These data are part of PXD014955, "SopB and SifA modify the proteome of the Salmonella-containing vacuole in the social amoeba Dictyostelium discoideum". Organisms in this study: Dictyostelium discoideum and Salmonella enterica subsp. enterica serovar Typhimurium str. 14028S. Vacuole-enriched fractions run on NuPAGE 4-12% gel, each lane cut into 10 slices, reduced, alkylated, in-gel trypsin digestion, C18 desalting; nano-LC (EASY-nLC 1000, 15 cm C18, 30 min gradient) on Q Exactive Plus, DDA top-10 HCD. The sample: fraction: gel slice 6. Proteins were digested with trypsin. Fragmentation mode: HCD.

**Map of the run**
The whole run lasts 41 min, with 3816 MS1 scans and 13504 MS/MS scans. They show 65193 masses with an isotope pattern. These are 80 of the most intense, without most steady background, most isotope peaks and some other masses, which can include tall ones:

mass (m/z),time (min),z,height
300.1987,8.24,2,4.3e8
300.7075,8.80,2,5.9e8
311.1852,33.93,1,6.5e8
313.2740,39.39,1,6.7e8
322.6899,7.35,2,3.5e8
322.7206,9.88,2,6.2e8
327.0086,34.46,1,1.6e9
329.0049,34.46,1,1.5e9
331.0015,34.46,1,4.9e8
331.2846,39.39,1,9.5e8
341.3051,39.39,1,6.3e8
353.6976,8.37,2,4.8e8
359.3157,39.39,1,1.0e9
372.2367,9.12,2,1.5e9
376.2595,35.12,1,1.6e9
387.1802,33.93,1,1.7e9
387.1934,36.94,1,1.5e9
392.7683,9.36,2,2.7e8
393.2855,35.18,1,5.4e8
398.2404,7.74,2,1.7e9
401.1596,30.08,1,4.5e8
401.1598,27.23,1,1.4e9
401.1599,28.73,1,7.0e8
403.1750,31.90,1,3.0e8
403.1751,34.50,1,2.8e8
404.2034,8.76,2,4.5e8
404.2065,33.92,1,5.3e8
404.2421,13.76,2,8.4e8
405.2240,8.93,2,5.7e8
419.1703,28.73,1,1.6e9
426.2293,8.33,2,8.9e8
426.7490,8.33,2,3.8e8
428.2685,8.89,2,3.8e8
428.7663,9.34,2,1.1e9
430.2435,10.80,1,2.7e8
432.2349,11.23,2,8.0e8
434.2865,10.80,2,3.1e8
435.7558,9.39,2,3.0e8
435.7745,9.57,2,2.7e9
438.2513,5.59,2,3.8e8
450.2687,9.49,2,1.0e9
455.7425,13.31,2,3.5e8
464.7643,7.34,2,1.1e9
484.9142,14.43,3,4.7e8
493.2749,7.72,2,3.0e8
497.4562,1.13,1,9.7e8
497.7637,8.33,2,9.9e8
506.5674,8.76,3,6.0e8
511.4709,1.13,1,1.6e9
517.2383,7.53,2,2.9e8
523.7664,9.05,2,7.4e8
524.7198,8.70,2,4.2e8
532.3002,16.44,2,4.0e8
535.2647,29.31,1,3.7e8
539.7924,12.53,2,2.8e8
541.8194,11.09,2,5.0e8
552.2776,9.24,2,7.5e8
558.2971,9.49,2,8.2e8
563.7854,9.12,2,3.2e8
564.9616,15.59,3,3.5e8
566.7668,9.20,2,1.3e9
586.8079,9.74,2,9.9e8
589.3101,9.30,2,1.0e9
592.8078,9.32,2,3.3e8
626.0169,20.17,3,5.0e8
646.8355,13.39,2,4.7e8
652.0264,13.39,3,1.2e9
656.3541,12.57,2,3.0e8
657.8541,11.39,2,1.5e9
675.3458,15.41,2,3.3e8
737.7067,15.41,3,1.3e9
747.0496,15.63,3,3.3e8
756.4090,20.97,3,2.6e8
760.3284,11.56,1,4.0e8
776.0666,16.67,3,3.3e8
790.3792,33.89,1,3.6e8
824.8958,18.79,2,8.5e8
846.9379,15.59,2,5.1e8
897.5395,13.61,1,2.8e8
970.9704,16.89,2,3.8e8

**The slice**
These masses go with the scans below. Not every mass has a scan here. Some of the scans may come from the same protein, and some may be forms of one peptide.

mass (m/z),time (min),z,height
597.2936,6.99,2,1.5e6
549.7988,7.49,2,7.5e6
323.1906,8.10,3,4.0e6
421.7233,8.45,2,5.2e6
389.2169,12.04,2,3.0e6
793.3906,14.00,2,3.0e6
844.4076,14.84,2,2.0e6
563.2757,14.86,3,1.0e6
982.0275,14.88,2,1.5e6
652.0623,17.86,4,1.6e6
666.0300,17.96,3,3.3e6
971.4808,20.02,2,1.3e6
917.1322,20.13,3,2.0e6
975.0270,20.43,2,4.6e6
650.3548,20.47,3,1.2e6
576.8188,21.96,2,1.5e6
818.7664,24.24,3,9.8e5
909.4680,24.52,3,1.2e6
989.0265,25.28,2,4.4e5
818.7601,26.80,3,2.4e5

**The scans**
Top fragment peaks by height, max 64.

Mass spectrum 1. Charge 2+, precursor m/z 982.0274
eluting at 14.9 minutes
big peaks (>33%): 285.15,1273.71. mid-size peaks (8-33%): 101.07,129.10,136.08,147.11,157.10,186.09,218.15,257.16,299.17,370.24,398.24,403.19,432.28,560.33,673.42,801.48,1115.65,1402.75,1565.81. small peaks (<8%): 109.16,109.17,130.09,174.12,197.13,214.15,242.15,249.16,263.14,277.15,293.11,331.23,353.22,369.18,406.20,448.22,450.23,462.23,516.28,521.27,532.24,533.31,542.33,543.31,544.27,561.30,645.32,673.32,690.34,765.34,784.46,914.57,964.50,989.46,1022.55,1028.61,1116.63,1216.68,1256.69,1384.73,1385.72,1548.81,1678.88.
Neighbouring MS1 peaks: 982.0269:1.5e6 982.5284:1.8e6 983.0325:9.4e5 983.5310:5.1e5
Putative peptide: VGQIYEGTSNIQLQTIAK
Match confidence: confident
Fragment ions: 285.15 = b3 | 1273.71 = y12 | 101.07 = immonium Q | 1565.81 = y14 | 1402.75 = y13 | 218.15 = y2 | 432.28 = y4 | 801.48 = y7 | 398.24 = b4 | 186.09 = internal-GQ | 673.42 = y6 | 370.24 = a4 | 299.17 = internal-GQI | 560.33 = y5 | 136.08 = immonium Y | 129.10 = a2 | 157.10 = b2 | 257.16 = a3 | 147.11 = y1 | 277.15 = internal-IY | 1028.61 = y9 | 1216.68 = y11 | 293.11 = internal-YE | 242.15 = internal-QI | 249.16 = internal-IY-CO | 214.15 = internal-QI-CO | 914.57 = y8 | 406.20 = internal-IYE | 784.46 = y7-NH3 | 331.23 = y3 | 462.23 = internal-GQIY | 1384.73 = y13-H2O | 130.09 = y1-NH3 | 543.31 = y5-NH3 | 1256.69 = y12-NH3 | 561.30 = b5 | 1678.88 = y15 | 544.27 = b5-NH3 | 690.34 = b6 | 542.33 = y5-H2O | 673.32 = b6-NH3 | 533.31 = a5

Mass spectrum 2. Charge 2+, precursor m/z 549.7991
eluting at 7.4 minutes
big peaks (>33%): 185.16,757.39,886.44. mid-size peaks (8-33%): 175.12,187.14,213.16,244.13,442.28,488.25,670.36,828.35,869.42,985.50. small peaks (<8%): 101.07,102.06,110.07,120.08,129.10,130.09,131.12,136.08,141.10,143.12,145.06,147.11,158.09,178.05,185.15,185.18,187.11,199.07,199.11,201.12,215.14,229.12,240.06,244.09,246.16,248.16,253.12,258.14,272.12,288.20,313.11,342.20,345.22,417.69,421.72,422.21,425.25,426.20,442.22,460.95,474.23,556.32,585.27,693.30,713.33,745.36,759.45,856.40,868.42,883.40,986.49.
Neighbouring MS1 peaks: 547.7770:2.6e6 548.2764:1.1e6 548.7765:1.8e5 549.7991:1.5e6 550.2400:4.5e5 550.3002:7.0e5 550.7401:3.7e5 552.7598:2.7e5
Putative peptide: IVESNNPGLR
Match confidence: confident
Fragment ions: 886.44 = y8 | 185.16 = a2 | 757.39 = y7 | 213.16 = b2 | 442.28 = y4 | 985.50 = y9 | 175.12 = y1 | 670.36 = y6 | 869.42 = y8-NH3 | 556.32 = y5 | 425.25 = y4-NH3 | 201.12 = internal-VE-CO | 229.12 = internal-VE | 342.20 = b3 | 158.09 = y1-NH3 | 345.22 = y3 | 102.06 = immonium E | 288.20 = y2

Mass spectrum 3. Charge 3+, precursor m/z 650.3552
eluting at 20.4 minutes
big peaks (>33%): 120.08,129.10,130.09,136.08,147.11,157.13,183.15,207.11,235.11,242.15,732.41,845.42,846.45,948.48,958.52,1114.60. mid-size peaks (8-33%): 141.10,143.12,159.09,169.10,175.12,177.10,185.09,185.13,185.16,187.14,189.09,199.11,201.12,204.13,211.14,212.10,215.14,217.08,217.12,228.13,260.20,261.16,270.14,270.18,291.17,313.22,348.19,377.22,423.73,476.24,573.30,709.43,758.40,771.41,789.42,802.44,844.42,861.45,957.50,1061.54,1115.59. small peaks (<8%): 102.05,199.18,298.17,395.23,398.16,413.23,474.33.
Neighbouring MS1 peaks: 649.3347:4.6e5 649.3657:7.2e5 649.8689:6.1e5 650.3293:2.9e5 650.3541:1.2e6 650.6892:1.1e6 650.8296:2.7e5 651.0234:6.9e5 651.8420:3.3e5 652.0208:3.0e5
Putative peptide: SFIQPITTLSEEETLLK
Match confidence: confident
Fragment ions: 207.11 = a2 | 235.11 = b2 | 120.08 = immonium F | 129.10 = y1-H2O | 948.48 = y8 | 732.41 = y6 | 147.11 = y1 | 130.09 = y1-NH3 | 844.42 = y7-NH3 | 260.20 = y2 | 861.45 = y7 | 187.14 = y3++ | 573.30 = b5 | 348.19 = b3 | 476.24 = b4 | 102.05 = immonium E | 474.33 = y4

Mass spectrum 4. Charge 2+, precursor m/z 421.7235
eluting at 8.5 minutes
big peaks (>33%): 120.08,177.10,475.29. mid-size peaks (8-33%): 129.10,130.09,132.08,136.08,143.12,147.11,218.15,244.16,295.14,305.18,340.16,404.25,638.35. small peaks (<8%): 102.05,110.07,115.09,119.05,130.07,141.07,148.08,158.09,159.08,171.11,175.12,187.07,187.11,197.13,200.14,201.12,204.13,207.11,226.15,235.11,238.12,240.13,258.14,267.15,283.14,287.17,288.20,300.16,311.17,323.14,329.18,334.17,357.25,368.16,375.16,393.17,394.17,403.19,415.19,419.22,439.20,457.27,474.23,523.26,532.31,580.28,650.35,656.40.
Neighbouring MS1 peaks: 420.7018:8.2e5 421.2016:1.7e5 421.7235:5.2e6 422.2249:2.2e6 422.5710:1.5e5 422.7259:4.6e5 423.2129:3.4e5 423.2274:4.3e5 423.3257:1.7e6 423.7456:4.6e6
Putative peptide: [Carbamidomethyl]-FYAVSAK
Match confidence: probable
Fragment ions: 177.10 = a1 | 475.29 = y5 | 120.08 = immonium F | 305.18 = y3 | 340.16 = a2 | 136.08 = immonium Y | 638.35 = y6 | 129.10 = y1-H2O | 147.11 = y1 | 404.25 = y4 | 130.09 = y1-NH3 | 218.15 = y2 | 143.12 = internal-AV-CO | 141.07 = internal-SA-H2O | 235.11 = internal-YA | 159.08 = internal-SA | 258.14 = internal-AVS | 171.11 = internal-AV | 207.11 = internal-YA-CO | 368.16 = b2 | 240.13 = internal-AVS-H2O | 439.20 = b3 | 187.11 = internal-VS | 200.14 = y2-H2O | 334.17 = internal-YAV | 329.18 = internal-AVSA | 201.12 = y2-NH3 | 287.17 = y3-H2O | 457.27 = y5-H2O

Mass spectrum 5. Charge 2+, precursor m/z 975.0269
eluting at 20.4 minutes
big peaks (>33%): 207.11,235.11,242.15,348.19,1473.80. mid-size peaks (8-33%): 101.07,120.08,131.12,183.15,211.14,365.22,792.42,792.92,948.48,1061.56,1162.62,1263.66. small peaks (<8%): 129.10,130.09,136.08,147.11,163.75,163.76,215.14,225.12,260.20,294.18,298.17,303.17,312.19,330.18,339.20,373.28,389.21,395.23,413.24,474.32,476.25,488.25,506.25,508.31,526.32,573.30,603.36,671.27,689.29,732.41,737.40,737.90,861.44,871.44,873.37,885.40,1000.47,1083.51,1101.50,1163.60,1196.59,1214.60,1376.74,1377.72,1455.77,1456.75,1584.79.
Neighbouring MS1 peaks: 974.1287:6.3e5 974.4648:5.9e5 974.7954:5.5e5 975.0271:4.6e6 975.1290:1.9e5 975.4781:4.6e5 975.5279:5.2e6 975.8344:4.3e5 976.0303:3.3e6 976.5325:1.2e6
The same neutral mass as scan 3, at another charge and at about the same time. The peaks in common include scan 3's b4, b5, y1, y2, y4, y6, y7 and y8.
Putative peptide: SFIQPITTLSEEETLLK
Match confidence: confident
Fragment ions: 235.11 = b2 | 1473.80 = y13 | 207.11 = a2 | 242.15 = internal-IQ | 348.19 = b3 | 948.48 = y8 | 1263.66 = y11 | 792.92 = y14-NH3++ | 183.15 = internal-PI-CO | 792.42 = y14-H2O++ | 1162.62 = y10 | 120.08 = immonium F | 1061.56 = y9 | 101.07 = immonium Q | 211.14 = internal-PI | 147.11 = y1 | 732.41 = y6 | 737.90 = y13++ M+1 | 312.19 = internal-PIT | 737.40 = y13++ | 476.25 = b4 | 1376.74 = y12 | 474.32 = y4 | 603.36 = y5 | 260.20 = y2 | 1455.77 = y13-H2O | 339.20 = internal-IQP | 294.18 = internal-PIT-H2O | 330.18 = b3-H2O | 373.28 = y3 | 129.10 = y1-H2O | 861.44 = y7 | 573.30 = b5 | 130.09 = y1-NH3 | 215.14 = internal-IT | 389.21 = internal-FIQ | 526.32 = internal-PITTL | 413.24 = internal-PITT

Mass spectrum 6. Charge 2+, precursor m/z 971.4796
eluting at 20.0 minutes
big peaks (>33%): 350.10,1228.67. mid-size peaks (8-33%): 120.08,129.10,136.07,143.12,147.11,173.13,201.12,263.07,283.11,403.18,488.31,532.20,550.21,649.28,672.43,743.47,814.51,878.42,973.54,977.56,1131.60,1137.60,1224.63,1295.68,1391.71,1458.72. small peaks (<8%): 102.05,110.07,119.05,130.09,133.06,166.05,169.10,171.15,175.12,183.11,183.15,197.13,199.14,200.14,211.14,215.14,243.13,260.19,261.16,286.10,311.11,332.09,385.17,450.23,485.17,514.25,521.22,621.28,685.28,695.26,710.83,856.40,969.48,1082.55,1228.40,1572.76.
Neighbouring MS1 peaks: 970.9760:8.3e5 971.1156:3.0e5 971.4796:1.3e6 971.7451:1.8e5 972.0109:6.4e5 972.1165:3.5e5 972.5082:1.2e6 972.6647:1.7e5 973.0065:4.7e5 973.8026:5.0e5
Putative peptide: SLSDM[Oxidation]YPSASVDALDLLK with an M+1 precursor
Match confidence: confident
Fragment ions: 1228.67 = y12 | 350.10 = internal-SDM[Oxidation] | 201.12 = b2 | 136.07 = immonium Y | 129.10 = y1-H2O | 173.13 = a2 | 973.54 = y9 | 649.28 = b6-CH4SO | 147.11 = y1 | 550.21 = b5 | 672.43 = y6 | 532.20 = b5-H2O | 488.31 = y4 | 403.18 = b4 | 130.09 = y1-NH3 | 385.17 = b4-H2O | 332.09 = internal-SDM[Oxidation]-H2O | 695.26 = b6-H2O | 183.11 = b2-H2O | 260.19 = y2

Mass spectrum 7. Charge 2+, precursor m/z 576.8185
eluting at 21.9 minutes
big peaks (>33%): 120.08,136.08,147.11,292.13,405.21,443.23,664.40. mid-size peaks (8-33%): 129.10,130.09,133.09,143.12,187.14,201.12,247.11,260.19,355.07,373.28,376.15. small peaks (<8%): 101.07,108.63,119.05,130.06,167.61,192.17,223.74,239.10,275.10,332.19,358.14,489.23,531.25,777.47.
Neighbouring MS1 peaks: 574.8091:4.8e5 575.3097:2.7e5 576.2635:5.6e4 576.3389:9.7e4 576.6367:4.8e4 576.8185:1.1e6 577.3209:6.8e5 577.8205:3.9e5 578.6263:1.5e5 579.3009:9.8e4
Putative peptide: [Gln->pyro-Glu]-QYTIYQLLK
Match confidence: probable
Fragment ions: 664.40 = y5 | 147.11 = y1 | 292.13 = internal-YQ | 405.21 = internal-IYQ | 136.08 = immonium Y | 373.28 = y3 | 260.19 = y2 | 247.11 = a2 | 130.09 = y1-NH3 | 376.15 = b3 | 129.10 = y1-H2O | 101.07 = immonium Q | 358.14 = b3-H2O | 777.47 = y6 | 275.10 = b2 | 489.23 = b4

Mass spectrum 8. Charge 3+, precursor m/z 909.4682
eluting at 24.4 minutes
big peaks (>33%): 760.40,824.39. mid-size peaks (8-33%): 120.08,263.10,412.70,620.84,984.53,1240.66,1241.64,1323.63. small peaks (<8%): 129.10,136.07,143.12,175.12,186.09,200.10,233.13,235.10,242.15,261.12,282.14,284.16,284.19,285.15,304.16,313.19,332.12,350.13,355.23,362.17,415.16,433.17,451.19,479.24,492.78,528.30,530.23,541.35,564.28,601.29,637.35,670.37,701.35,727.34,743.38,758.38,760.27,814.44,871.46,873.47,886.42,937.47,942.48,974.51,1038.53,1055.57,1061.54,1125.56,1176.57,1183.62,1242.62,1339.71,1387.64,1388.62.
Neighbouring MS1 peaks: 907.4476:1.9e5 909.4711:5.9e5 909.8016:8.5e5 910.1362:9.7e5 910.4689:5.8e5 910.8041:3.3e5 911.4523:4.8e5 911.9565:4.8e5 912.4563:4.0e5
Putative peptide: IGIAAQM[Oxidation]LGLAQGVFDSTIPYLM[Oxidation]ER
Match confidence: confident
Fragment ions: 824.39 = y6 | 760.40 = y6-CH4SO | 120.08 = immonium F | 412.70 = y6++ | 1240.66 = b13 | 984.53 = b10 | 263.10 = internal-FD | 937.47 = y7 | 1055.57 = b11 | 814.44 = b8 | 564.28 = y4 | 871.46 = b9 | 1339.71 = b14 | 175.12 = y1 | 1183.62 = b12 | 701.35 = b7 | 136.07 = immonium Y | 313.19 = internal-LAQ | 261.12 = internal-M[Oxidation]L | 1038.53 = y8 | 1125.56 = y9 | 727.34 = y5 | 200.10 = internal-AQ | 332.12 = internal-FDS-H2O | 1387.64 = y11 | 285.15 = internal-QGV | 362.17 = internal-VFD | 350.13 = internal-FDS | 235.10 = internal-FD-CO | 304.16 = y2 | 242.15 = internal-GIA | 355.23 = b4 | 284.19 = b3 | 451.19 = y3 | 143.12 = a2 | 186.09 = internal-QG

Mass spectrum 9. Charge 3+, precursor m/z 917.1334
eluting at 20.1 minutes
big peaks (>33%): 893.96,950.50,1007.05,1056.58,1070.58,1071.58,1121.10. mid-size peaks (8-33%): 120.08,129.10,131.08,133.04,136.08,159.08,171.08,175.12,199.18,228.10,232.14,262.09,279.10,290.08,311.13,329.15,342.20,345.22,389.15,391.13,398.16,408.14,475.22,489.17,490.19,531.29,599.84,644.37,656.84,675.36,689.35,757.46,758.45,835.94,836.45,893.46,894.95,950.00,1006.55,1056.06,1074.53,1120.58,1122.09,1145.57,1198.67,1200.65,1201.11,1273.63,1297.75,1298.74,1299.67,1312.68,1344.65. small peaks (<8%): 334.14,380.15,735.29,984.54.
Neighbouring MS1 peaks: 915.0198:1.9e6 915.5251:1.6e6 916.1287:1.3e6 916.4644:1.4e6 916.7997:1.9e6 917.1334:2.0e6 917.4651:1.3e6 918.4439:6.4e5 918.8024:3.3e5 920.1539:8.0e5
Putative peptide: ASSTC[Carbamidomethyl]EVILDNC[Carbamidomethyl]VVKPTDILGELGR with an M+3 precursor
Match confidence: probable
Fragment ions: 1071.58 = y10 M+1 | 950.50 = y17++ M+1 | 1070.58 = y10 | 893.96 = y16++ M+1 | 1006.55 = y18++ | 950.00 = y17++ | 1198.67 = y11 | 893.46 = y16++ | 329.15 = b4-H2O | 757.46 = y7 | 159.08 = b2 | 389.15 = internal-C[Carbamidomethyl]EV | 228.10 = b3-H2O | 1297.75 = y12 | 342.20 = internal-EVI | 531.29 = y5 | 835.94 = y15++ | 345.22 = y3 | 133.04 = immonium C(cam) | 232.14 = y2 | 391.13 = internal-TC[Carbamidomethyl]E | 1056.06 = y19++ | 599.84 = y11++ | 644.37 = y6 | 489.17 = b5-H2O | 175.12 = y1 | 131.08 = a2 | 735.29 = b7

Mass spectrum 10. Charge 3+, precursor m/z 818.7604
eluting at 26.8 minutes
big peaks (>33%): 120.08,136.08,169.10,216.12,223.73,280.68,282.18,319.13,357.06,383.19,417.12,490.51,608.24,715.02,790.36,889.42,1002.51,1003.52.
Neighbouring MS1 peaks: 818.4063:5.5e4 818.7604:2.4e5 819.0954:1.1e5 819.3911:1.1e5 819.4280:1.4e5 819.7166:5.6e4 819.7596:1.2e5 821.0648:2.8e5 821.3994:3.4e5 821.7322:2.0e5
Putative peptide: VDPAISVIVDVQN[Deamidated]TLVNNC[Carbamidomethyl]INR
Match confidence: unlikely
Could also be: VDPAISVIVDVQ[Deamidated]NTLVNNC[Carbamidomethyl]INR - unlikely
Fragment ions (first sequence): 889.42 = y7 | 790.36 = y6 | 282.18 = internal-PAI | 383.19 = b4 | 1002.51 = y8

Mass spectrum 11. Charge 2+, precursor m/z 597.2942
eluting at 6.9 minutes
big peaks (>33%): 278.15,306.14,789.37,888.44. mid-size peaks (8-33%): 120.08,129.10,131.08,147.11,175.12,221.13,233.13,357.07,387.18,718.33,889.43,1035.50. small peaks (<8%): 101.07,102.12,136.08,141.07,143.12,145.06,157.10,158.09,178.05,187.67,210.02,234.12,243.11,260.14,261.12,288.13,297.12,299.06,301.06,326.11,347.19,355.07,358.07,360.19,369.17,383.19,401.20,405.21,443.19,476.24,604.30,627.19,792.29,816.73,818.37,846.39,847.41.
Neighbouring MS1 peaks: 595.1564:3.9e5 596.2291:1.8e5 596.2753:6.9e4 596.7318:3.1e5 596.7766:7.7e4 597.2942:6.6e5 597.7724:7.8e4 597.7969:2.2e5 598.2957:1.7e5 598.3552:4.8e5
Putative peptide: [Carbamidomethyl]-TFVANQEAEK
Match confidence: likely
Fragment ions: 278.15 = a2 | 888.44 = y8 | 789.37 = y7 | 306.14 = b2 | 131.08 = a1 | 120.08 = immonium F | 1035.50 = y9 | 718.33 = y6 | 129.10 = y1-H2O | 147.11 = y1 | 101.07 = immonium Q | 288.13 = b2-H2O | 243.11 = internal-NQ | 347.19 = y3 | 405.21 = b3 | 476.24 = y4

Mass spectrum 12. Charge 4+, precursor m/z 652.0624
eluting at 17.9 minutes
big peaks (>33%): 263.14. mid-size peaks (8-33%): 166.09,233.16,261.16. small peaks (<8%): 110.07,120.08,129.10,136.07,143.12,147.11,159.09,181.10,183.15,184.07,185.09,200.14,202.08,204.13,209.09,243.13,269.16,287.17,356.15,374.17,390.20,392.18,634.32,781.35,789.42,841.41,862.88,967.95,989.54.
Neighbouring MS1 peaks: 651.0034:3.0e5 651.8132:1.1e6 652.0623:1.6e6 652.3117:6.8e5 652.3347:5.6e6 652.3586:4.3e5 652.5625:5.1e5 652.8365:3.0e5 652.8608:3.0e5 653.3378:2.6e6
Putative peptide: GGSLPSGNPIYSWFYHGTHGGIDGK with an M+1 precursor
Match confidence: probable
Fragment ions: 120.08 = immonium F | 136.07 = immonium Y | 202.08 = b3 | 129.10 = y1-H2O | 841.41 = y9 | 204.13 = y2 | 147.11 = y1 | 967.95 = y17++ | 862.88 = y15++ | 159.09 = immonium W | 110.07 = immonium H | 781.35 = y14++ | 184.07 = b3-H2O

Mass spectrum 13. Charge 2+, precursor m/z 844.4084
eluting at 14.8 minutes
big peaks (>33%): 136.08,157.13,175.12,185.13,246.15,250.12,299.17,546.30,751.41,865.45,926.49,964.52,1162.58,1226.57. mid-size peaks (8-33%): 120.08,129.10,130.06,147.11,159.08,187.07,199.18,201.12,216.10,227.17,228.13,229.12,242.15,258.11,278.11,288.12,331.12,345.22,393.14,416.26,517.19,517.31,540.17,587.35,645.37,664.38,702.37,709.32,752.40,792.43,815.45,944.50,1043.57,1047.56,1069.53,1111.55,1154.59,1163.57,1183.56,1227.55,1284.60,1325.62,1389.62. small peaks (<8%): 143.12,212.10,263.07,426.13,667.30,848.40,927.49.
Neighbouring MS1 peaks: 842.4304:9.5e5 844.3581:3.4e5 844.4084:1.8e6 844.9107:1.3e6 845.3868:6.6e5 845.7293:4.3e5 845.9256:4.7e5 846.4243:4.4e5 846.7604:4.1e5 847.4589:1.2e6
Putative peptide: AINYDM[Oxidation]VNSFTAVAR
Match confidence: confident
Fragment ions: 865.45 = y8 | 157.13 = a2 | 299.17 = b3 | 964.52 = y9 | 1162.58 = y11-CH4SO | 185.13 = b2 | 175.12 = y1 | 136.08 = immonium Y | 1226.57 = y11 | 250.12 = internal-NY-CO | 246.15 = y2 | 751.41 = y7 | 1111.55 = y10 | 1047.56 = y10-CH4SO | 517.31 = y5 | 664.38 = y6 | 228.13 = internal-IN | 120.08 = immonium F | 416.26 = y4 | 278.11 = internal-NY | 393.14 = internal-NYD | 345.22 = y3 | 540.17 = internal-NYDM[Oxidation] | 242.15 = internal-AVA | 426.13 = internal-YDM[Oxidation] | 263.07 = internal-DM[Oxidation]

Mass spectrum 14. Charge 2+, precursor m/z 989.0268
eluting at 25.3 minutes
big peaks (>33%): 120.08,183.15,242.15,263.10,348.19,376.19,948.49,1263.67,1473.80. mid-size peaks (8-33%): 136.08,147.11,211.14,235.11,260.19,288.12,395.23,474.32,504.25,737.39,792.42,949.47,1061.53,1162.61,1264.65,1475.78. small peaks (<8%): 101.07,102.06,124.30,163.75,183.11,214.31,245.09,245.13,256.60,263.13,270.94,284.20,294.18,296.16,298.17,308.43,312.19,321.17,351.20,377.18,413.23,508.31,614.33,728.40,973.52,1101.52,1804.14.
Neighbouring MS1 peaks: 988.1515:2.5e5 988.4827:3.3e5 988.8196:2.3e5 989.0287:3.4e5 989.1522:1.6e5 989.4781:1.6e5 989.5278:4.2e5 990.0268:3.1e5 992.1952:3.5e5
Against scan 3, this peptide measures about 28.00 Da heavier. Shared peaks include scan 3's y1, y2, y4 and y8. Shifted by that mass: that scan's b2 to 263.10, b3 to 376.19, b4 to 504.25.
Putative peptide: [Formyl]-SFIQPITTLSEEETLLK
Match confidence: likely
Could also be: S[Formyl]FIQPITTLSEEETLLK - unlikely
Same sequence; the site is what is uncertain.
Fragment ions (first sequence): 1473.80 = y13 | 376.19 = b3 | 348.19 = a3 | 1263.67 = y11 | 263.10 = b2 | 948.49 = y8 | 242.15 = internal-IQ | 120.08 = immonium F | 183.15 = internal-PI-CO | 211.14 = internal-PI | 792.42 = y14-H2O++ | 147.11 = y1 | 1162.61 = y10 | 260.19 = y2 | 474.32 = y4 | 235.11 = a2 | 504.25 = b4 | 245.09 = b2-H2O | 413.23 = internal-PITT | 101.07 = immonium Q | 312.19 = internal-PIT | 728.40 = y13-H2O++

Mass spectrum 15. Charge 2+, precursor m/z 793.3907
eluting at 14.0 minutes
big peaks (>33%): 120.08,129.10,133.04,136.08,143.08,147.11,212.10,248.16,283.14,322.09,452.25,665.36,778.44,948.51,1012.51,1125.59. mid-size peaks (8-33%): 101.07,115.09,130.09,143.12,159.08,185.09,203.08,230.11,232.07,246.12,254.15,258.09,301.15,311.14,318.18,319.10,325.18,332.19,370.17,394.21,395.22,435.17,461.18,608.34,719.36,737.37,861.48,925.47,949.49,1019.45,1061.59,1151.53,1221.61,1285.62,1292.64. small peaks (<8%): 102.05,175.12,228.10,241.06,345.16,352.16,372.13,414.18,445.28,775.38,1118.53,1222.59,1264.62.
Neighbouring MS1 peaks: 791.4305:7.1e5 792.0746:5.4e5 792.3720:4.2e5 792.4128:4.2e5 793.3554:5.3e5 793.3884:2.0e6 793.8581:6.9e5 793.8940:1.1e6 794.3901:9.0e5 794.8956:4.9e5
Putative peptide: AASAC[Carbamidomethyl]ISM[Oxidation]LGGVGFTK
Match confidence: confident
Fragment ions: 1012.51 = y10 | 665.36 = y7 | 283.14 = b4-H2O | 948.51 = y10-CH4SO | 452.25 = y4 | 212.10 = b3-H2O | 120.08 = immonium F | 129.10 = y1-H2O | 147.11 = y1 | 1125.59 = y11 | 248.16 = y2 | 143.08 = b2 | 778.44 = y8 | 133.04 = immonium C(cam) | 1285.62 = y12 | 230.11 = b3 | 319.10 = internal-SAC[Carbamidomethyl] | 1061.59 = y11-CH4SO | 608.34 = y6 | 232.07 = internal-AC[Carbamidomethyl] | 925.47 = y9 | 115.09 = a2 | 130.09 = y1-NH3 | 861.48 = y9-CH4SO | 301.15 = b4 | 461.18 = b5 | 159.08 = internal-AS | 395.22 = y3 | 345.16 = internal-AC[Carbamidomethyl]I

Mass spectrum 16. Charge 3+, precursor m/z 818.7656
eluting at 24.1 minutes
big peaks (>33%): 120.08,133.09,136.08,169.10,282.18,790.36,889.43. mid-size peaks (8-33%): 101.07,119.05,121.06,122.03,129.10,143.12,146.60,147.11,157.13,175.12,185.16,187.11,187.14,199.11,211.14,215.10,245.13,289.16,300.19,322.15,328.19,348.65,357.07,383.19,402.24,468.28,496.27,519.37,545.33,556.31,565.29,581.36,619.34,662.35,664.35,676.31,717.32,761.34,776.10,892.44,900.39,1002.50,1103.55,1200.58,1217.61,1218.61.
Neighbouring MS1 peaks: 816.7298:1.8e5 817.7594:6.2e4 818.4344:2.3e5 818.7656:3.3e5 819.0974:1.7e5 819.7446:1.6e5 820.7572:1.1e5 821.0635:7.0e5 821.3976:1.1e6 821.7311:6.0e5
Putative peptide: VDPAISVIVDVQNTLVNNC[Carbamidomethyl]INR with an M+1 precursor
Match confidence: confident
Fragment ions: 889.43 = y7 | 790.36 = y6 | 282.18 = internal-PAI | 1002.50 = y8 | 383.19 = b4 | 215.10 = b2 | 187.11 = a2 | 664.35 = b7-H2O | 496.27 = b5 | 581.36 = internal-PAISVI | 1200.58 = y10-NH3 | 289.16 = y2 | 468.28 = a5 | 300.19 = internal-ISV | 402.24 = y3 | 565.29 = b6-H2O | 101.07 = immonium Q | 1103.55 = y9 | 1218.61 = y10 M+1 | 328.19 = internal-IVD | 676.31 = y5 | 1217.61 = y10 | 175.12 = y1

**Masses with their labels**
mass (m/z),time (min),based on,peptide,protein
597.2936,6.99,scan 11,[Carbamidomethyl]-TFVANQEAEK (uncertain),"crtA, if the peptide is right"
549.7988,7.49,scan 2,IVESNNPGLR,acadsb
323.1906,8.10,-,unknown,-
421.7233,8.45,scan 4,[Carbamidomethyl]-FYAVSAK,crtA
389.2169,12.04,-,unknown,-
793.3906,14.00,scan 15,AASAC[Carbamidomethyl]ISM[Oxidation]LGGVGFTK,acadsb
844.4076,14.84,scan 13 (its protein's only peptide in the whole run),AINYDM[Oxidation]VNSFTAVAR,plbE (rests on one peptide)
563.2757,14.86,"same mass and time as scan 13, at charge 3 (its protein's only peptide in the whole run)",AINYDM[Oxidation]VNSFTAVAR,plbE (rests on one peptide)
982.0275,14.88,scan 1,VGQIYEGTSNIQLQTIAK,acadsb
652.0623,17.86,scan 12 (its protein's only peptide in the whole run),GGSLPSGNPIYSWFYHGTHGGIDGK with an M+1 precursor,plbE (rests on one peptide)
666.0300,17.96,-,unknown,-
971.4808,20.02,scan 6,SLSDM[Oxidation]YPSASVDALDLLK with an M+1 precursor,erkB
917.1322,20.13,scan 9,ASSTC[Carbamidomethyl]EVILDNC[Carbamidomethyl]VVKPTDILGELGR with an M+3 precursor,acadsb
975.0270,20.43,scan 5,SFIQPITTLSEEETLLK,acadsb
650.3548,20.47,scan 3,SFIQPITTLSEEETLLK,acadsb
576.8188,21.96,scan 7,[Gln->pyro-Glu]-QYTIYQLLK,erkB
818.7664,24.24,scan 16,VDPAISVIVDVQNTLVNNC[Carbamidomethyl]INR with an M+1 precursor,acadsb
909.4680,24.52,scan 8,IGIAAQM[Oxidation]LGLAQGVFDSTIPYLM[Oxidation]ER,acadsb
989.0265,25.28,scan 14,[Formyl]-SFIQPITTLSEEETLLK (site uncertain),acadsb
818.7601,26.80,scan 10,VDPAISVIVDVQN[Deamidated]TLVNNC[Carbamidomethyl]INR (only a guess),"acadsb, if the peptide is right"

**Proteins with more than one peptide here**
- Scans 1, 2, 3, 5, 8, 9, 14, 15 and 16: 7 peptides of Probable short/branched chain specific acyl-CoA dehydrogenase (acadsb, Q54RR5). These scans cover residues 27-43, 109-130, 215-224, 236-260, 274-298, 360-375 and 388-405 of its 413 residues. Scan 10 may belong here too.
- Scans 6 and 7: 2 peptides of Extracellular signal-regulated kinase 2 (erkB, Q54QB1). These scans cover residues 115-123 and 265-282 of its 369 residues.
- Scans 12 and 13: 2 peptides of Phospholipase B-like protein E (plbE, Q54ZI6). These scans cover residues 477-516 of its 554 residues.